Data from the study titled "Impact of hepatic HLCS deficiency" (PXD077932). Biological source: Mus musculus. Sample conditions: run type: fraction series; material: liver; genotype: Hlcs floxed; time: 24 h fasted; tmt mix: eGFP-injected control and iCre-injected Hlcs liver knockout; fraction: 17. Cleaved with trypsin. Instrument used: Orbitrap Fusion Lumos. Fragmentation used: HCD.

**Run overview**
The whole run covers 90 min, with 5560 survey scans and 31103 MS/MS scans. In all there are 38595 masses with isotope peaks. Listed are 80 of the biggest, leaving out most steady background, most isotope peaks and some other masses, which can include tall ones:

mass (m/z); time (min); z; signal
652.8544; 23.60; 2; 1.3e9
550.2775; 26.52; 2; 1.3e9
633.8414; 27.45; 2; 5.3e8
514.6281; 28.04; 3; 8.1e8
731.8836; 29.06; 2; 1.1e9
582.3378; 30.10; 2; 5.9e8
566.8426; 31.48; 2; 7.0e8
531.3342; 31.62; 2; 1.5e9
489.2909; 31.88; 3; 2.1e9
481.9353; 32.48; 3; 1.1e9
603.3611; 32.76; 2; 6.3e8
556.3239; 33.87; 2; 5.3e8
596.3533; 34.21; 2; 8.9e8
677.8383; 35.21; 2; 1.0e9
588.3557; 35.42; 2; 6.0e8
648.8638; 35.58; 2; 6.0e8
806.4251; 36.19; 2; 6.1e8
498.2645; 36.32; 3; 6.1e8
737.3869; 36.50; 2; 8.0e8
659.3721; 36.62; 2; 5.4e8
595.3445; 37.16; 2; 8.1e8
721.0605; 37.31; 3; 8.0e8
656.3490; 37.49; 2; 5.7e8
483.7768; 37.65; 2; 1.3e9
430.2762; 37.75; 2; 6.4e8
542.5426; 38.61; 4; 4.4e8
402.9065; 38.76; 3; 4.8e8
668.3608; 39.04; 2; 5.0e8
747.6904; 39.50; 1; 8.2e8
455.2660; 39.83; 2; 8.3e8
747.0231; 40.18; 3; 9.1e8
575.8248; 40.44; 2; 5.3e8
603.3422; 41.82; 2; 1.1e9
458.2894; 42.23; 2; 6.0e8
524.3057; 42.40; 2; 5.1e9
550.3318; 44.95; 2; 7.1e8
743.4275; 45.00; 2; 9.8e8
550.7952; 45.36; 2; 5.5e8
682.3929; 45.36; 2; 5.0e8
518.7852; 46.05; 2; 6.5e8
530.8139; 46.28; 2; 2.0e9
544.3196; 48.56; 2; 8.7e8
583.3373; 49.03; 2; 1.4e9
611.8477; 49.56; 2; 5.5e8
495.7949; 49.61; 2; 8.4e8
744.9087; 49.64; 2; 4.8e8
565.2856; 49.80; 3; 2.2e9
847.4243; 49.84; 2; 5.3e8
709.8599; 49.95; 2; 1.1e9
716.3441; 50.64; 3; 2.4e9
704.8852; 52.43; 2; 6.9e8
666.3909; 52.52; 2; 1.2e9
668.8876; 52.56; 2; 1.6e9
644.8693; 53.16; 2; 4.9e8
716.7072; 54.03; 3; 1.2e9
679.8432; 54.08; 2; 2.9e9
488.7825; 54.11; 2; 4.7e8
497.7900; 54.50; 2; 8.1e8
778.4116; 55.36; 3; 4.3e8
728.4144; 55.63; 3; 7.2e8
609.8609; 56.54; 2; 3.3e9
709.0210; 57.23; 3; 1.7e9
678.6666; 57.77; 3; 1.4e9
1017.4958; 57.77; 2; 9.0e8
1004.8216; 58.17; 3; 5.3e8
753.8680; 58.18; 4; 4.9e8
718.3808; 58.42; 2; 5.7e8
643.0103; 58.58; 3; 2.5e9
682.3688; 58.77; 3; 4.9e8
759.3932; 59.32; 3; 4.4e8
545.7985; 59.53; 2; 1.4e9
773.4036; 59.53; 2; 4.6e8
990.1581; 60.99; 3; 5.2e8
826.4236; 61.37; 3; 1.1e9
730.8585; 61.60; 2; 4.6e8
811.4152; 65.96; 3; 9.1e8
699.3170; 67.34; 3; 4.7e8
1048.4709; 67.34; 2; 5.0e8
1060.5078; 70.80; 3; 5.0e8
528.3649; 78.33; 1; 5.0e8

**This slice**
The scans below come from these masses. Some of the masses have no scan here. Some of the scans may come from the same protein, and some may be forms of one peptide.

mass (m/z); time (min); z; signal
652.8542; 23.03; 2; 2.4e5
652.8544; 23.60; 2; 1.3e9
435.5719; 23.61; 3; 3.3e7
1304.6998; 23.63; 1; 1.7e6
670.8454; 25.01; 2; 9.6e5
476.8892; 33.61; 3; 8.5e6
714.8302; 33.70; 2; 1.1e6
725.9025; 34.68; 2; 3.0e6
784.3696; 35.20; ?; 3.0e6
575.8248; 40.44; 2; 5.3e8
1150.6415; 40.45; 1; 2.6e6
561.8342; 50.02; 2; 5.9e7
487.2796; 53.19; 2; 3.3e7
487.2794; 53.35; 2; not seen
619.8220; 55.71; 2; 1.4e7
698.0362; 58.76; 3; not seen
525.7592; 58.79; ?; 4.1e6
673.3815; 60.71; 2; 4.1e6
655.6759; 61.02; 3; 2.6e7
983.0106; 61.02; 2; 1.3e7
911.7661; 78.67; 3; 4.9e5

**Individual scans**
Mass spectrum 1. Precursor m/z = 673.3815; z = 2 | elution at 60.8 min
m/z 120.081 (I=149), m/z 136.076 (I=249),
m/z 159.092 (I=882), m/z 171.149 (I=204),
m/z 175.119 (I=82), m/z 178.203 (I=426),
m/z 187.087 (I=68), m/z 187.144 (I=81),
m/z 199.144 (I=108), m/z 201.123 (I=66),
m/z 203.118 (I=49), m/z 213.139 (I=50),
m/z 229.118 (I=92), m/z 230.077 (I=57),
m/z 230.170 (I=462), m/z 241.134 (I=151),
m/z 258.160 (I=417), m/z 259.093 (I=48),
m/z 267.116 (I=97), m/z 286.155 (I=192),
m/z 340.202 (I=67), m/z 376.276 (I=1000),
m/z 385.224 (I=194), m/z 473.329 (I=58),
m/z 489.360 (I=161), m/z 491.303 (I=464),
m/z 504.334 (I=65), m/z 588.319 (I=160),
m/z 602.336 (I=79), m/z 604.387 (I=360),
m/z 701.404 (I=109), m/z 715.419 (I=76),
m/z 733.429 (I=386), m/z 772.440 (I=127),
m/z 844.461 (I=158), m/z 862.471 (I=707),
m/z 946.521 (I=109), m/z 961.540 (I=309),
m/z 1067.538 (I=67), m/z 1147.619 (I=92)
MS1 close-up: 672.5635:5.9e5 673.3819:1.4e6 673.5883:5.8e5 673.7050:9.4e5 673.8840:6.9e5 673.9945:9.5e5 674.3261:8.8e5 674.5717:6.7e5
Fragment assignments: y1 +K(tmt) at 376.276, y2 +D at 491.303, y3 +I at 604.387, y4 +E at 733.429, y5 +E at 862.471, y6 +V at 961.540, y7 +W at 1147.619, b2 +VV at 199.144, b3 +W at 385.224, y4-H2O at 715.419, y5-H2O at 844.461, a2 at 171.149, int(VE-CO) at 201.123, int(VE) at 229.118, int(VW-CO) at 258.160, int(EE) at 259.093, int(VW) at 286.155, imm W at 159.092, intact tag at 230.170
Possible peptides:
1. VVWVEEIDK(tmt) [50%]
2. VVWVEELDK(tmt) [50%]
The I/L forms fit the peaks equally well.

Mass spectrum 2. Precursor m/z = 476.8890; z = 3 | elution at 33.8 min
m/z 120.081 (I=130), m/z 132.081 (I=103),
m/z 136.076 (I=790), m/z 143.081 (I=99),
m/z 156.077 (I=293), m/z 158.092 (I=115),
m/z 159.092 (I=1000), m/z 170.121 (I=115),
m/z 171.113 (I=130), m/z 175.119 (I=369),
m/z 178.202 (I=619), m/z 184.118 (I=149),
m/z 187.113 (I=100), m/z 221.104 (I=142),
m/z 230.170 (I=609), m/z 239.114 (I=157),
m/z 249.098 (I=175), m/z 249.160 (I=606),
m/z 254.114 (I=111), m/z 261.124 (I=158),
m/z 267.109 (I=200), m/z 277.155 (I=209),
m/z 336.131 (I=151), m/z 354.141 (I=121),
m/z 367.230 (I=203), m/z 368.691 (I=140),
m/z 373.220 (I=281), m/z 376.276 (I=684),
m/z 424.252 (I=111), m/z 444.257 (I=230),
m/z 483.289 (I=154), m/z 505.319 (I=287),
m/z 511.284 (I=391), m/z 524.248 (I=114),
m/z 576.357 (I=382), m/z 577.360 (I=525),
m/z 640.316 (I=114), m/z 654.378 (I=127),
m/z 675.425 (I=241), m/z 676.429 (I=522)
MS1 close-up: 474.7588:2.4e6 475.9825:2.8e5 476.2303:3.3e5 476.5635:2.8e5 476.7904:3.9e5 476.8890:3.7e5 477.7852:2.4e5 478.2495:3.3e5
Fragment assignments: none made
Possible peptides: none found

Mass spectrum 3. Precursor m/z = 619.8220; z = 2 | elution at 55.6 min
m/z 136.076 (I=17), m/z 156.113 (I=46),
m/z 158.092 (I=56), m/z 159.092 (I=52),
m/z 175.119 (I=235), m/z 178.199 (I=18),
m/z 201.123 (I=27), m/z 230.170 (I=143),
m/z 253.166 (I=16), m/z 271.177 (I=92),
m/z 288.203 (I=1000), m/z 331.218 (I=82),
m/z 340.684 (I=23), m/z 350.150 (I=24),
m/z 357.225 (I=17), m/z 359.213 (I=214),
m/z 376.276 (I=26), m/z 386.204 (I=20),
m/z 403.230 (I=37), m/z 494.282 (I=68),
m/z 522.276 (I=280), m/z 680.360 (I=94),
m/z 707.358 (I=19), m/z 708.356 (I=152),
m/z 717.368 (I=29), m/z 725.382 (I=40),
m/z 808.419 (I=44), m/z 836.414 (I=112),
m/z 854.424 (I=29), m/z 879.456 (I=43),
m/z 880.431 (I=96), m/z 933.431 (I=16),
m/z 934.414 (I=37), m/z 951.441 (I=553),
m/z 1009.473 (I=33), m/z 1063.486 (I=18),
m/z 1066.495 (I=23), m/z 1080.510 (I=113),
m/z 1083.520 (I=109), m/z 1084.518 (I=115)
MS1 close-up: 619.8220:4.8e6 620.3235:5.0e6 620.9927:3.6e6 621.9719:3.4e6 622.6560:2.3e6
Fragment assignments: y1 +R at 175.119, y2 +L at 288.203, y3 +N(deam) at 403.230, y5 +WQ at 717.368, y6 +Y at 880.431, b1 +(tmt)-E at 359.213, b2 +Y at 522.276, b3 +W at 708.356, b4 +Q at 836.414, b5 +N(deam) at 951.441, y1-NH3 at 158.092, y2-NH3 at 271.177, y3-NH3 at 386.204, b5-H2O at 933.431, b5-NH3 at 934.414, a1 at 331.218, a2 at 494.282, a3 at 680.360, a4 at 808.419, int(YW) at 350.150, imm Y at 136.076, imm W at 159.092, intact tag at 230.170
Possible peptides:
1. (tmt)-EYWQN(deam)LR [99%]

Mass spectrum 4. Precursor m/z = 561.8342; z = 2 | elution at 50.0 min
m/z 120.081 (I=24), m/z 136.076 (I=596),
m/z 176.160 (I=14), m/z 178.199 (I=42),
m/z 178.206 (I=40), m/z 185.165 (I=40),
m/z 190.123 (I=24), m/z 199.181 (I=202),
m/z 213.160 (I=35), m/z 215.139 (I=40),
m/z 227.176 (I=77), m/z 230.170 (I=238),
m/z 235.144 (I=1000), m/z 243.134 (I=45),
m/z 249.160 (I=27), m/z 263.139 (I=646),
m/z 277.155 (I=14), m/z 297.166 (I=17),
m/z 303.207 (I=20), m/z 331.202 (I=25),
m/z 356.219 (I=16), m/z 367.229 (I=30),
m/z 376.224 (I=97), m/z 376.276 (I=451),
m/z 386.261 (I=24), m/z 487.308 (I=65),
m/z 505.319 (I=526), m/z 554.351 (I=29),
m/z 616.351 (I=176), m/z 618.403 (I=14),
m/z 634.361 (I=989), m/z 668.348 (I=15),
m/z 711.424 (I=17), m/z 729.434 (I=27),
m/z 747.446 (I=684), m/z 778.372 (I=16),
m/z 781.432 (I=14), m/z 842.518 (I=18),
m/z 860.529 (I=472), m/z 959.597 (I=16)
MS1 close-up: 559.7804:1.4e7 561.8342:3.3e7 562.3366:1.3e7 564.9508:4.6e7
Fragment assignments: y1 +K(tmt) at 376.276, y2 +E at 505.319, y3 +E at 634.361, y4 +L at 747.446, y5 +L at 860.529, y6 +V at 959.597, b2 +YV at 263.139, b3 +L at 376.224, y2-H2O at 487.308, y3-H2O at 616.351, y4-H2O at 729.434, y5-H2O at 842.518, a2 at 235.144, int(VL-CO) at 185.165, int(LL-CO) at 199.181, int(VL) at 213.160, int(LE-CO) at 215.139, int(LL) at 227.176, int(LE) at 243.134, int(LLE) at 356.219, imm Y at 136.076, intact tag at 230.170
Possible peptides:
1. YVLLEEK(tmt) [99%]

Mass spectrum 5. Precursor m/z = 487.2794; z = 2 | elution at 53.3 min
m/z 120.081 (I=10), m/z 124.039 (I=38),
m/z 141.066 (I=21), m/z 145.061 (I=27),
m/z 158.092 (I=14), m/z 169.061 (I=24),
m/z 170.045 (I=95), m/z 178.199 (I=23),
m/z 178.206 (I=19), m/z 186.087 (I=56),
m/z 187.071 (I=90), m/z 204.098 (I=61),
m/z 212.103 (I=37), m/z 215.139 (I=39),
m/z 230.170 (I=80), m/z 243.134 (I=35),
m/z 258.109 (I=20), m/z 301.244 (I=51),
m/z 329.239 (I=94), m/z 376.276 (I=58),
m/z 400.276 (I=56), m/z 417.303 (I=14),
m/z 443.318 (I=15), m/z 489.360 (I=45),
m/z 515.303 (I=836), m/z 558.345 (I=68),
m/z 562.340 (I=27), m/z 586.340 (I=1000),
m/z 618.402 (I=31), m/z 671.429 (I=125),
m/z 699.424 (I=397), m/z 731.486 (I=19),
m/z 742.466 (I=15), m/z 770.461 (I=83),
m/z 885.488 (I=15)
Fragment assignments: y2 +NA at 204.098, b1 +(tmt)-V at 329.239, b2 +A at 400.276, b3 +D at 515.303, b4 +A at 586.340, b5 +L at 699.424, b6 +A at 770.461, y2-H2O at 186.087, y2-NH3 at 187.071, y3-NH3 at 258.109, a1 at 301.244, a4 at 558.345, a5 at 671.429, a6 at 742.466, intact tag at 230.170
Possible peptides:
1. (tmt)-VADALANA [99%]

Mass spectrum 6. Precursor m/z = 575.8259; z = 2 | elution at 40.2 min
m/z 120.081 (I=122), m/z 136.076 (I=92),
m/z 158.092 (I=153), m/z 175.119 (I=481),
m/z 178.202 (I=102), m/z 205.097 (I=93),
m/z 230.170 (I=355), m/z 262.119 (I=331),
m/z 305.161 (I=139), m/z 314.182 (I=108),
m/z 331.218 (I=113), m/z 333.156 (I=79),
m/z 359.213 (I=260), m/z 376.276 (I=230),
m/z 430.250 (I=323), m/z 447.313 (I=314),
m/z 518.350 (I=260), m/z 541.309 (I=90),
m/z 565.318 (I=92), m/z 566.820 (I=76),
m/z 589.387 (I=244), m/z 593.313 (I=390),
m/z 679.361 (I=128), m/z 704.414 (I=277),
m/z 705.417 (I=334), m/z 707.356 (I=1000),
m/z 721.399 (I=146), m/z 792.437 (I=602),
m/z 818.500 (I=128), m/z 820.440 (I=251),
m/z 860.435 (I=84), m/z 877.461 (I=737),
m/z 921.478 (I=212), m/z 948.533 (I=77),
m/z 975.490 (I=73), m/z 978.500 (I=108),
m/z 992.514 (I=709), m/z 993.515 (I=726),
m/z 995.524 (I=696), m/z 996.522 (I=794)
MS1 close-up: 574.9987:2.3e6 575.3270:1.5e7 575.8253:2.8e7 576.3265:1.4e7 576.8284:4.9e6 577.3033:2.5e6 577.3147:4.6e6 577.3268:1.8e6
Fragment assignments: y1 +R at 175.119, y6 at 721.399, y7 +A at 792.437, b1 +(tmt)-E at 359.213, b2 +A at 430.250, b3 +Y at 593.313, b4 +N at 707.356, b5 +L at 820.440, b6 +G at 877.461, y1-NH3 at 158.092, y3-NH3 at 314.182, y5-NH3 at 541.309, b6-NH3 at 860.435, a1 at 331.218, a3 at 565.318, a4 at 679.361, prec-H2O++ at 566.820, imm Y at 136.076, intact tag at 230.170
Possible peptides:
1. (tmt)-EAYNLGVR [99%]

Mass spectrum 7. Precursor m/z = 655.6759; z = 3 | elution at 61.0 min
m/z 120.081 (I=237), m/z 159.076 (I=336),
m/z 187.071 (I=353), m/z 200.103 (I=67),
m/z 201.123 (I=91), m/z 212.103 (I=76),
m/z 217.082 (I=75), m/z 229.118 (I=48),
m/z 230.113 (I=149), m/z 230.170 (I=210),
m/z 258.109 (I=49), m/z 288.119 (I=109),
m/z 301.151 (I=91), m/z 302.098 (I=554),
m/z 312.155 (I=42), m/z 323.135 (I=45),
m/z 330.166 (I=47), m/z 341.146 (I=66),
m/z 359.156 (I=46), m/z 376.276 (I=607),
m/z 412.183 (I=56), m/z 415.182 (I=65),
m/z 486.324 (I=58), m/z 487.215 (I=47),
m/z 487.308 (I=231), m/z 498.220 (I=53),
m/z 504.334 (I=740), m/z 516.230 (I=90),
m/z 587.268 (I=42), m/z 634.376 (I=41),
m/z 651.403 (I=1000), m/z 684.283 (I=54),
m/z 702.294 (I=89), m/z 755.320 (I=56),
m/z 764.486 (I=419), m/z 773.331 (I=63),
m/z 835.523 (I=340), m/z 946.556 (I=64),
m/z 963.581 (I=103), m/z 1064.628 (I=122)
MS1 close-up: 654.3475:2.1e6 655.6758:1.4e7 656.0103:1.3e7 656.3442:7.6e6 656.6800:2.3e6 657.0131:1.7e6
Fragment assignments: y1 +K(tmt) at 376.276, y2 +Q at 504.334, y3 +F at 651.403, y4 +L at 764.486, y5 +A at 835.523, y6 +Q at 963.581, y7 +T at 1064.628, b2 +DA at 187.071, b3 +D at 302.098, b4 +L at 415.182, b5 +T at 516.230, b7 +DA at 702.294, b8 +A at 773.331, y2-H2O at 486.324, y2-NH3 at 487.308, y3-NH3 at 634.376, y6-NH3 at 946.556, b5-H2O at 498.220, b7-H2O at 684.283, b8-H2O at 755.320, a2 at 159.076, int(AQ) at 200.103, int(DL-CO) at 201.123, int(QT-H2O) at 212.103, int(TD) at 217.082, int(DL) at 229.118, int(QT) at 230.113, int(DAA) at 258.109, int(TDA) at 288.119, int(AQT) at 301.151, int(DLT-H2O) at 312.155, int(DLT) at 330.166, int(TDAA) at 359.156, imm F at 120.081, intact tag at 230.170
Possible peptides:
1. DADLTDAAQTQALFQK(tmt) [99%]

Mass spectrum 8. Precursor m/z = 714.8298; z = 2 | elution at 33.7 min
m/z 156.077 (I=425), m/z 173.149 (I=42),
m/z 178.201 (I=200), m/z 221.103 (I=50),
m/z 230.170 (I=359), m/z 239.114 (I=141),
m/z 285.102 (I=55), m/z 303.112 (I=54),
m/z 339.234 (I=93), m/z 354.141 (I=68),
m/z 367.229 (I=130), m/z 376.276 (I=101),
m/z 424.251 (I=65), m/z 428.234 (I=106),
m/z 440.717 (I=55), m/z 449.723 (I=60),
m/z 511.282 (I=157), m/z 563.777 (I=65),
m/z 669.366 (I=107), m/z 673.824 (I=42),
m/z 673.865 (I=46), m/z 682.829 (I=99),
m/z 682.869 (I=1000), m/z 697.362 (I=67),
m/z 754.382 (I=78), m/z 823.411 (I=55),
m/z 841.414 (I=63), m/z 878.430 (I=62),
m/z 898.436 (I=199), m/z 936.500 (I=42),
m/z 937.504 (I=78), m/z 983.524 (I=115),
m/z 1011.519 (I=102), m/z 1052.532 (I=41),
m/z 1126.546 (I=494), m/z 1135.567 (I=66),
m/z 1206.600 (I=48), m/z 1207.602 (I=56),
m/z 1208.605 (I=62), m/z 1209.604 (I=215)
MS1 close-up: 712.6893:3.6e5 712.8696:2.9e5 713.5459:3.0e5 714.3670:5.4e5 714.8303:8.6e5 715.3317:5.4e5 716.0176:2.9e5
Fragment assignments: y1 +H at 156.077, y2 +M(ox) at 303.112, b1 +(tmt)-H at 367.229, b2 +G at 424.251, b3 +S at 511.282, b4 +W at 697.362, b5 +G at 754.382, b6 +S at 841.414, b7 +G at 898.436, b7++ at 449.723, b8 +L at 1011.519, b9 +D at 1126.546, b9++ at 563.777, y2-CH4SO at 239.114, y2-H2O at 285.102, y3-CH4SO at 354.141, b6-H2O at 823.411, b7-H2O++ at 440.717, a1 at 339.234, a4 at 669.366, a8 at 983.524, prec-CH4SO++ at 682.829, intact tag at 230.170
Possible peptides:
1. (tmt)-HGSWGSGLDM(ox)H [99%]

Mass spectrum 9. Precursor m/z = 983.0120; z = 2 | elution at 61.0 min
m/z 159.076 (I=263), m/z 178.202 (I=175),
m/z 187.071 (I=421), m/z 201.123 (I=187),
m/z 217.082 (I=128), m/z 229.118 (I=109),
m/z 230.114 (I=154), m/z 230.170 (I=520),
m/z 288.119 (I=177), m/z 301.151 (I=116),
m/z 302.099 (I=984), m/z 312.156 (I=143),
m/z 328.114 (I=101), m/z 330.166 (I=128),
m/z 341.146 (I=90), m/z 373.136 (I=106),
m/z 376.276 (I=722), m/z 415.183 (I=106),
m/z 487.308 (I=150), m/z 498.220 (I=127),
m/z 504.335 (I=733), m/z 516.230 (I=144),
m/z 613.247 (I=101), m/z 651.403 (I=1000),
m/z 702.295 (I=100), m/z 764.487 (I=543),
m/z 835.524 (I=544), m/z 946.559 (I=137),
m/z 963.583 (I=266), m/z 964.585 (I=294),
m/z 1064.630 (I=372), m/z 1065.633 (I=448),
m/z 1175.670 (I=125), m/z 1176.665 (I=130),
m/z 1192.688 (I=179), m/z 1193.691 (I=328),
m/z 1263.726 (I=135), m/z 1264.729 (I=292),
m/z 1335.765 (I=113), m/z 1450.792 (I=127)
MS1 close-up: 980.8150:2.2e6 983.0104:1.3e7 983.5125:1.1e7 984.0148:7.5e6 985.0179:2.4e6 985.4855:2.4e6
Same neutral mass as scan 7, in a different charge state and at about the same time. The peaks in common include that scan's b7, y1, y2, y3, y4, y5, y6 and y7.
Fragment assignments: y1 +K(tmt) at 376.276, y2 +Q at 504.335, y3 +F at 651.403, y4 +L at 764.487, y5 +A at 835.524, y6 +Q at 963.583, y7 +T at 1064.630, y8 +Q at 1192.688, y9 +A at 1263.726, b2 +DA at 187.071, b3 +D at 302.099, b4 +L at 415.183, b5 +T at 516.230, b7 +DA at 702.295, y2-NH3 at 487.308, y6-NH3 at 946.559, y8-NH3 at 1175.670, b5-H2O at 498.220, b6-H2O at 613.247, a2 at 159.076, int(DL-CO) at 201.123, int(TD) at 217.082, int(DL) at 229.118, int(QT) at 230.114, int(TDA) at 288.119, int(AQT) at 301.151, int(DLT-H2O) at 312.156, int(DLT) at 330.166, intact tag at 230.170, y6 13C at 964.585, y7 13C at 1065.633, y8-NH3 13C at 1176.665
Possible peptides:
1. DADLTDAAQTQALFQK(tmt) [99%]

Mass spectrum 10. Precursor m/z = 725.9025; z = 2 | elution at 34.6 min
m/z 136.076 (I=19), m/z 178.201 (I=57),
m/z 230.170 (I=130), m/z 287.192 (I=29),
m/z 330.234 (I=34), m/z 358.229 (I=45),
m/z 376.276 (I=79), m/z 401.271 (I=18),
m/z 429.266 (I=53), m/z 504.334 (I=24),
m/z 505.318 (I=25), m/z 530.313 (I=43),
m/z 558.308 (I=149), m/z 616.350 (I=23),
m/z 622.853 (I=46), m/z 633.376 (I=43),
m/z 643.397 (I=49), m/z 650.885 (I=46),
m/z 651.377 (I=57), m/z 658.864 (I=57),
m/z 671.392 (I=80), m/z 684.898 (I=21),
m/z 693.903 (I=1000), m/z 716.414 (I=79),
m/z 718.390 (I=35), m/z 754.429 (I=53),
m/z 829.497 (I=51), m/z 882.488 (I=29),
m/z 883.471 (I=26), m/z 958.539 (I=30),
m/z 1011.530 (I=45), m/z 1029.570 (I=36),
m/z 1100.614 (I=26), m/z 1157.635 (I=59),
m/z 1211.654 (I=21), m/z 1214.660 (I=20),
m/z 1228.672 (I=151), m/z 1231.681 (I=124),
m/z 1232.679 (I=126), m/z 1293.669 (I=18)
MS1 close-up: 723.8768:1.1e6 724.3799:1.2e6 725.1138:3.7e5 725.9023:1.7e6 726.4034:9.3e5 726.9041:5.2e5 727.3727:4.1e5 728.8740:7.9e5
Fragment assignments: y1 +K(tmt) at 376.276, y2 +Q(deam) at 505.318, y3 +Q at 633.376, b1 +(tmt)-G at 287.192, b2 +A at 358.229, b3 +A at 429.266, b4 +E at 558.308, b5 +L at 671.392, y3-NH3 at 616.350, y4-CH4SO at 716.414, y5-CH4SO at 829.497, y6-CH4SO at 958.539, y8-CH4SO at 1100.614, b6-CH4SO at 754.429, b7-CH4SO at 882.488, b8-CH4SO at 1011.530, a2 at 330.234, a3 at 401.271, a4 at 530.313, a5 at 643.397, prec-CH4SO++ at 693.903, intact tag at 230.170
Possible peptides:
1. (tmt)-GAAELM(ox)QQ(deam)K(tmt) [80%]
2. (tmt)-GAAELM(ox)Q(deam)QK(tmt) [20%]
Same sequence; the site is what is uncertain.

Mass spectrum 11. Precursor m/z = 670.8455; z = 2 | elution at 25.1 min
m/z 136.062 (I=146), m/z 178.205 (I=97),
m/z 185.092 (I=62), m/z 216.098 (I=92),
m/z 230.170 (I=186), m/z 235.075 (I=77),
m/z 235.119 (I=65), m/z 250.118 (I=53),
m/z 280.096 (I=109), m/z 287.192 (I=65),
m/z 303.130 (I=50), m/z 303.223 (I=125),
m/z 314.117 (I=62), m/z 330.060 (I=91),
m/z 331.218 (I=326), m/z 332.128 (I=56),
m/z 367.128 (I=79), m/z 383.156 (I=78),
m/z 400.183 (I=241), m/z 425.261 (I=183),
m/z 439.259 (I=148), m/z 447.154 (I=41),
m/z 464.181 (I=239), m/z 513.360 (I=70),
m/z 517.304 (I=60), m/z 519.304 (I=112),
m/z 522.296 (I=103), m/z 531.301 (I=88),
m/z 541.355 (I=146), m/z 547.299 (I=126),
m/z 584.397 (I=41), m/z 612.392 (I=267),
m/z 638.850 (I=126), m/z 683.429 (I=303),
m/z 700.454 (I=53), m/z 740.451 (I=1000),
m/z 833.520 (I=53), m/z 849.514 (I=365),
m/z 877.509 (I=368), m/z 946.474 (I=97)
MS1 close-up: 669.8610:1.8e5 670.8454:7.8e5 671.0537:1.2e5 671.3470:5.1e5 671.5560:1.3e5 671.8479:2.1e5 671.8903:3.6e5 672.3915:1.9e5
Fragment assignments: y2 +M(ox)N at 280.096, y3 +S at 367.128, y4 +P at 464.181, b1 +(tmt)-T at 331.218, b3 +PI at 541.355, b4 +A at 612.392, b5 +A at 683.429, b6 +G at 740.451, b7 +H at 877.509, b7++ at 439.259, b9++ +PS at 531.301, y2-CH4SO at 216.098, y3-CH4SO at 303.130, y4-CH4SO at 400.183, y4-NH3 at 447.154, y10-CH4SO at 946.474, b9-H2O++ at 522.296, a1 at 303.223, a3 at 513.360, a4 at 584.397, a7 at 849.514, prec-CH4SO++ at 638.850, int(PS) at 185.092, int(SM(ox)) at 235.075, int(HP) at 235.119, int(PSM(ox)-H2O) at 314.117, int(PSM(ox)) at 332.128, int(PIAAGH) at 547.299, intact tag at 230.170
Possible peptides:
1. (tmt)-TPIAAGHPSM(ox)N [99%]

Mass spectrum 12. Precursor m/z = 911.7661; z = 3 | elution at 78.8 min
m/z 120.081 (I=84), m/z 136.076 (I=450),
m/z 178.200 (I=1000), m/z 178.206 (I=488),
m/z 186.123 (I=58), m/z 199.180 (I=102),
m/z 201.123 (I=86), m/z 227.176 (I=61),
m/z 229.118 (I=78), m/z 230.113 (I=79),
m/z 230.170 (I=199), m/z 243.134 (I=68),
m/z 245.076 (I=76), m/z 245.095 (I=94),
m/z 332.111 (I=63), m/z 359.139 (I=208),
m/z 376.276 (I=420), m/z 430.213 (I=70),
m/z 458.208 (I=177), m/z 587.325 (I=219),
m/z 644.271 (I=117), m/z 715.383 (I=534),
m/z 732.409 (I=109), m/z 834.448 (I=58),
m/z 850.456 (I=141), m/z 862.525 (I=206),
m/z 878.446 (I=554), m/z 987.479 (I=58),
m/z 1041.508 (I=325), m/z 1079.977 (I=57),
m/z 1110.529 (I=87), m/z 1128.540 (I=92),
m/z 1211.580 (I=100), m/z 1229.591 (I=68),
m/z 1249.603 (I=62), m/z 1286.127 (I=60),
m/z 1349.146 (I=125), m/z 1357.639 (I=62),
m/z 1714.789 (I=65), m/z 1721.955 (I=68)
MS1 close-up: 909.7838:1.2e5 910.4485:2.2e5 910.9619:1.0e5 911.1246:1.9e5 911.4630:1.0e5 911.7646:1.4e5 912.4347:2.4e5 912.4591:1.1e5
Fragment assignments: b3 +(tmt)-DIE at 587.325, b4 +Q at 715.383, b5 +Y at 878.446, b6 +Y at 1041.508, b7 +S at 1128.540, b8 +T at 1229.591, b9 +Q at 1357.639, b12 +IDE at 1714.789, y2-H2O at 227.176, b7-H2O at 1110.529, b8-H2O at 1211.580, a5 at 850.456, imm Y at 136.076, intact tag at 230.170
Possible peptides:
1. (tmt)-DIEQYYSTQIDEM(ox)PMNVADLI [55%]
2. (tmt)-DIEQYYSTQIDEMPM(ox)NVADLI [30%]
Same sequence; the site is what is uncertain.

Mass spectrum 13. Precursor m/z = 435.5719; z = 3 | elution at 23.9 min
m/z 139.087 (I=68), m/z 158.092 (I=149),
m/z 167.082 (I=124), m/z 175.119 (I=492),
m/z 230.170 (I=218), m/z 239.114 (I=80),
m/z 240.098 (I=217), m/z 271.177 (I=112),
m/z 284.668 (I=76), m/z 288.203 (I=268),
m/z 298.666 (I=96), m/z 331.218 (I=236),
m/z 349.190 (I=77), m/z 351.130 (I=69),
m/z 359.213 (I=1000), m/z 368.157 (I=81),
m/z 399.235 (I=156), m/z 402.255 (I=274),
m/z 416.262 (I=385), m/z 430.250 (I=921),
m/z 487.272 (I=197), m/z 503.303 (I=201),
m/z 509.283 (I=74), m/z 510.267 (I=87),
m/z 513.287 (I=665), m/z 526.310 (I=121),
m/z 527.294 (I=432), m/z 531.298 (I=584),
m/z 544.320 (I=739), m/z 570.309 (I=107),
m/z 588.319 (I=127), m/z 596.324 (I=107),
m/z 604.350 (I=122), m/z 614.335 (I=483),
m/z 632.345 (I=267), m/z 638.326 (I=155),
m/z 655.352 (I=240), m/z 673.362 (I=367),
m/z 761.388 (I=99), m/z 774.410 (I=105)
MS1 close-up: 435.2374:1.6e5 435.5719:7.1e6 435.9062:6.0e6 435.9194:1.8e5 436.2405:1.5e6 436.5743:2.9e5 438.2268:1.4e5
Fragment assignments: y1 +R at 175.119, y2 +L at 288.203, y3 +Q at 416.262, y4 +Q at 544.320, y5 +E at 673.362, y6 +T at 774.410, b1 +(tmt)-E at 359.213, b2 +A at 430.250, b3 +T at 531.298, b4 +T at 632.345, b5 +E at 761.388, y1-NH3 at 158.092, y2-NH3 at 271.177, y3-NH3 at 399.235, y4-H2O at 526.310, y4-NH3 at 527.294, y5-H2O at 655.352, b3-H2O at 513.287, b4-H2O at 614.335, a1 at 331.218, a2 at 402.255, a3 at 503.303, a4 at 604.350, intact tag at 230.170
Possible peptides:
1. (tmt)-EATTEQQLR [99%]

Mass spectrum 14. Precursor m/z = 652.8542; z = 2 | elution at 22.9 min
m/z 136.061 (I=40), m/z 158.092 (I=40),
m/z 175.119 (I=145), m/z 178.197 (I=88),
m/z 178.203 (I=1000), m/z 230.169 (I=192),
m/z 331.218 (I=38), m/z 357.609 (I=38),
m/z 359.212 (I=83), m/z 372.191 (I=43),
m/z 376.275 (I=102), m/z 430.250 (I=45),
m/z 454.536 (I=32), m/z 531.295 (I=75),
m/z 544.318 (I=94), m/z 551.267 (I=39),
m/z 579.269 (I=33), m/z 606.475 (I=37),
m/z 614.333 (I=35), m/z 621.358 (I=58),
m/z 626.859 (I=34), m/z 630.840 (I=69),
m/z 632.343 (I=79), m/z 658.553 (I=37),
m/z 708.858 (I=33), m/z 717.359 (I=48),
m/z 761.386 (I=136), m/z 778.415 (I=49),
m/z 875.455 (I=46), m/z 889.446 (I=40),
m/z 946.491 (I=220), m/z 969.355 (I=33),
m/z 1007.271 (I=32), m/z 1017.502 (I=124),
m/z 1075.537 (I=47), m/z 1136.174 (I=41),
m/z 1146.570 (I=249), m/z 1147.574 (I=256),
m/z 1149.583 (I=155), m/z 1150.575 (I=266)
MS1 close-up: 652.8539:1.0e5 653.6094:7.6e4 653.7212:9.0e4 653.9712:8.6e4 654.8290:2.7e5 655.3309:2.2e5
The same neutral mass as scan 13, in a different charge state. Recurring here: scan 13's b1, b2, b3, b4, b5, y1 and y4.
Fragment assignments: y1 +R at 175.119, y4 +QQL at 544.318, y7 +TTE at 875.455, y8 +A at 946.491, b1 +(tmt)-E at 359.212, b2 +A at 430.250, b3 +T at 531.295, b4 +T at 632.343, b5 +E at 761.386, b6 +Q at 889.446, b7 +Q at 1017.502, y1-NH3 at 158.092, b4-H2O at 614.333, a1 at 331.218, intact tag at 230.169
Possible peptides:
1. (tmt)-EATTEQQLR [99%]

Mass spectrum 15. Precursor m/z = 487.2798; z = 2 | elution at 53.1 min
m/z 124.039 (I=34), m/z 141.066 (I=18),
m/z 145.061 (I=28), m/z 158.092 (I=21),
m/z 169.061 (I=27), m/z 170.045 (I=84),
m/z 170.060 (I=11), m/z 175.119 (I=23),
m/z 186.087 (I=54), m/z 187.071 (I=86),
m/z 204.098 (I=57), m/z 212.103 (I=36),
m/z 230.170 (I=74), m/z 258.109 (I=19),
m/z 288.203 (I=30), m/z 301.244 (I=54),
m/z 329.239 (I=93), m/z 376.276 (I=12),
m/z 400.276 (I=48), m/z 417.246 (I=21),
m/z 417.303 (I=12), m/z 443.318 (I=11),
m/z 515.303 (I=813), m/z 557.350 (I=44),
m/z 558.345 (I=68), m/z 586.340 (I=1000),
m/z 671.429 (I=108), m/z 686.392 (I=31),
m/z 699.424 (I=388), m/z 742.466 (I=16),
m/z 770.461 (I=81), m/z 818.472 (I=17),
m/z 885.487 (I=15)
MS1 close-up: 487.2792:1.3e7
The same precursor as scan 5 and at about the same time. Shared peaks include scan 5's b1, b2, b3, b4, b5, b6 and y2.
Fragment assignments: y2 +NA at 204.098, b1 +(tmt)-V at 329.239, b2 +A at 400.276, b3 +D at 515.303, b4 +A at 586.340, b5 +L at 699.424, b6 +A at 770.461, y2-H2O at 186.087, y2-NH3 at 187.071, y3-NH3 at 258.109, a1 at 301.244, a4 at 558.345, a5 at 671.429, a6 at 742.466, intact tag at 230.170
Possible peptides:
1. (tmt)-VADALANA [99%]

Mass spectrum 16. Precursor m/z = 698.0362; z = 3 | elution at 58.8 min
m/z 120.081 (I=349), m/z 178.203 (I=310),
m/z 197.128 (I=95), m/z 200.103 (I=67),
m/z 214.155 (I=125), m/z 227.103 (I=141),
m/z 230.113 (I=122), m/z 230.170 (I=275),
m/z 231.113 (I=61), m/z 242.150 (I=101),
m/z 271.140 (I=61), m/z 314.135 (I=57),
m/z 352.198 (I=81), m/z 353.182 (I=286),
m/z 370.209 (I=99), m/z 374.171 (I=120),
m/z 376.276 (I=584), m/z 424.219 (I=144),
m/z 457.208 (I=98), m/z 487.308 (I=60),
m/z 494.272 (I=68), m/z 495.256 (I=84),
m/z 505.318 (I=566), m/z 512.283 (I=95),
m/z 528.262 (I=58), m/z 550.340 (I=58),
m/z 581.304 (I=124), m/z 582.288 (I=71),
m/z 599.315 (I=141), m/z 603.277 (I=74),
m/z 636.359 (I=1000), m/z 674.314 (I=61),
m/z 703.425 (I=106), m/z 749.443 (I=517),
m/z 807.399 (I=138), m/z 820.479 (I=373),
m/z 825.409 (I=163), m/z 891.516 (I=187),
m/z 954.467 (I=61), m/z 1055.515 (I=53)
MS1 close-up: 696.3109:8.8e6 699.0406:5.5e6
Fragment assignments: y1 +K(tmt) at 376.276, y2 +E at 505.318, y3 +M at 636.359, y4 +I at 749.443, y5 +A at 820.479, y6 +A at 891.516, b2 +QL at 242.150, b3 +Q at 370.209, b5 +AA at 512.283, b6 +S at 599.315, b8 +PE at 825.409, y2-H2O at 487.308, b3-H2O at 352.198, b3-NH3 at 353.182, b4-NH3 at 424.219, b5-H2O at 494.272, b5-NH3 at 495.256, b6-H2O at 581.304, b6-NH3 at 582.288, b8-H2O at 807.399, b9-H2O at 954.467, b10-H2O at 1055.515, a2 at 214.155, int(QA) at 200.103, int(PE) at 227.103, int(TQ) at 230.113, int(QAA) at 271.140, int(SPE) at 314.135, int(PEF) at 374.171, int(PEFTQ) at 603.277, int(PEFTQA) at 674.314, imm F at 120.081, intact tag at 230.170
Possible peptides:
1. QLQAASPEFTQAAIMEK(tmt) [99%]

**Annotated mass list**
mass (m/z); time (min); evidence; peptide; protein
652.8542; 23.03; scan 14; (tmt)-EATTEQQLR; Bhmt
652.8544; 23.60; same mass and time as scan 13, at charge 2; (tmt)-EATTEQQLR; Bhmt
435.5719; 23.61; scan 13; (tmt)-EATTEQQLR; Bhmt
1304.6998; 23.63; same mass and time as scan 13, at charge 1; (tmt)-EATTEQQLR; Bhmt
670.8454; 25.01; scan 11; (tmt)-TPIAAGHPSM(ox)N; Idh3a
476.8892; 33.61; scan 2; unknown; -
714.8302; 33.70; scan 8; (tmt)-HGSWGSGLDM(ox)H; Bhmt
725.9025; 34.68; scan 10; (tmt)-GAAELM(ox)QQ(deam)K(tmt) (site uncertain); Bhmt
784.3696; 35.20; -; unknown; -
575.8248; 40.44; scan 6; (tmt)-EAYNLGVR; Bhmt
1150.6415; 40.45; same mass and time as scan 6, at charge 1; (tmt)-EAYNLGVR; Bhmt
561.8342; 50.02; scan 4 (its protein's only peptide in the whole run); YVLLEEK(tmt); Lrpap1 (rests on one peptide)
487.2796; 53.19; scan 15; (tmt)-VADALANA; Hba-a1
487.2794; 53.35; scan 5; (tmt)-VADALANA; Hba-a1
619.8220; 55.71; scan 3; (tmt)-EYWQN(deam)LR; Bhmt
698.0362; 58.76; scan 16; QLQAASPEFTQAAIMEK(tmt); Ddc
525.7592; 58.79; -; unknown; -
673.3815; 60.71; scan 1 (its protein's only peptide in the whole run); VVWVEEIDK(tmt) (I or L uncertain); Ddx3x (or a close relative) (rests on one peptide)
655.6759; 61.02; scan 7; DADLTDAAQTQALFQK(tmt); Gfus
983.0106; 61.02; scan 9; DADLTDAAQTQALFQK(tmt); Gfus
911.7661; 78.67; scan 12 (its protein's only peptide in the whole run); (tmt)-DIEQYYSTQIDEM(ox)PMNVADLI (site uncertain); Eif4a3 (rests on one peptide)

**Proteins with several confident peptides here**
- Scans 3, 6, 8, 10, 13 and 14: 5 peptides of Betaine--homocysteine S-methyltransferase 1 (Bhmt, O35490). These scans cover residues 287-294, 328-338, 350-356 and 378-395 of its 407 residues.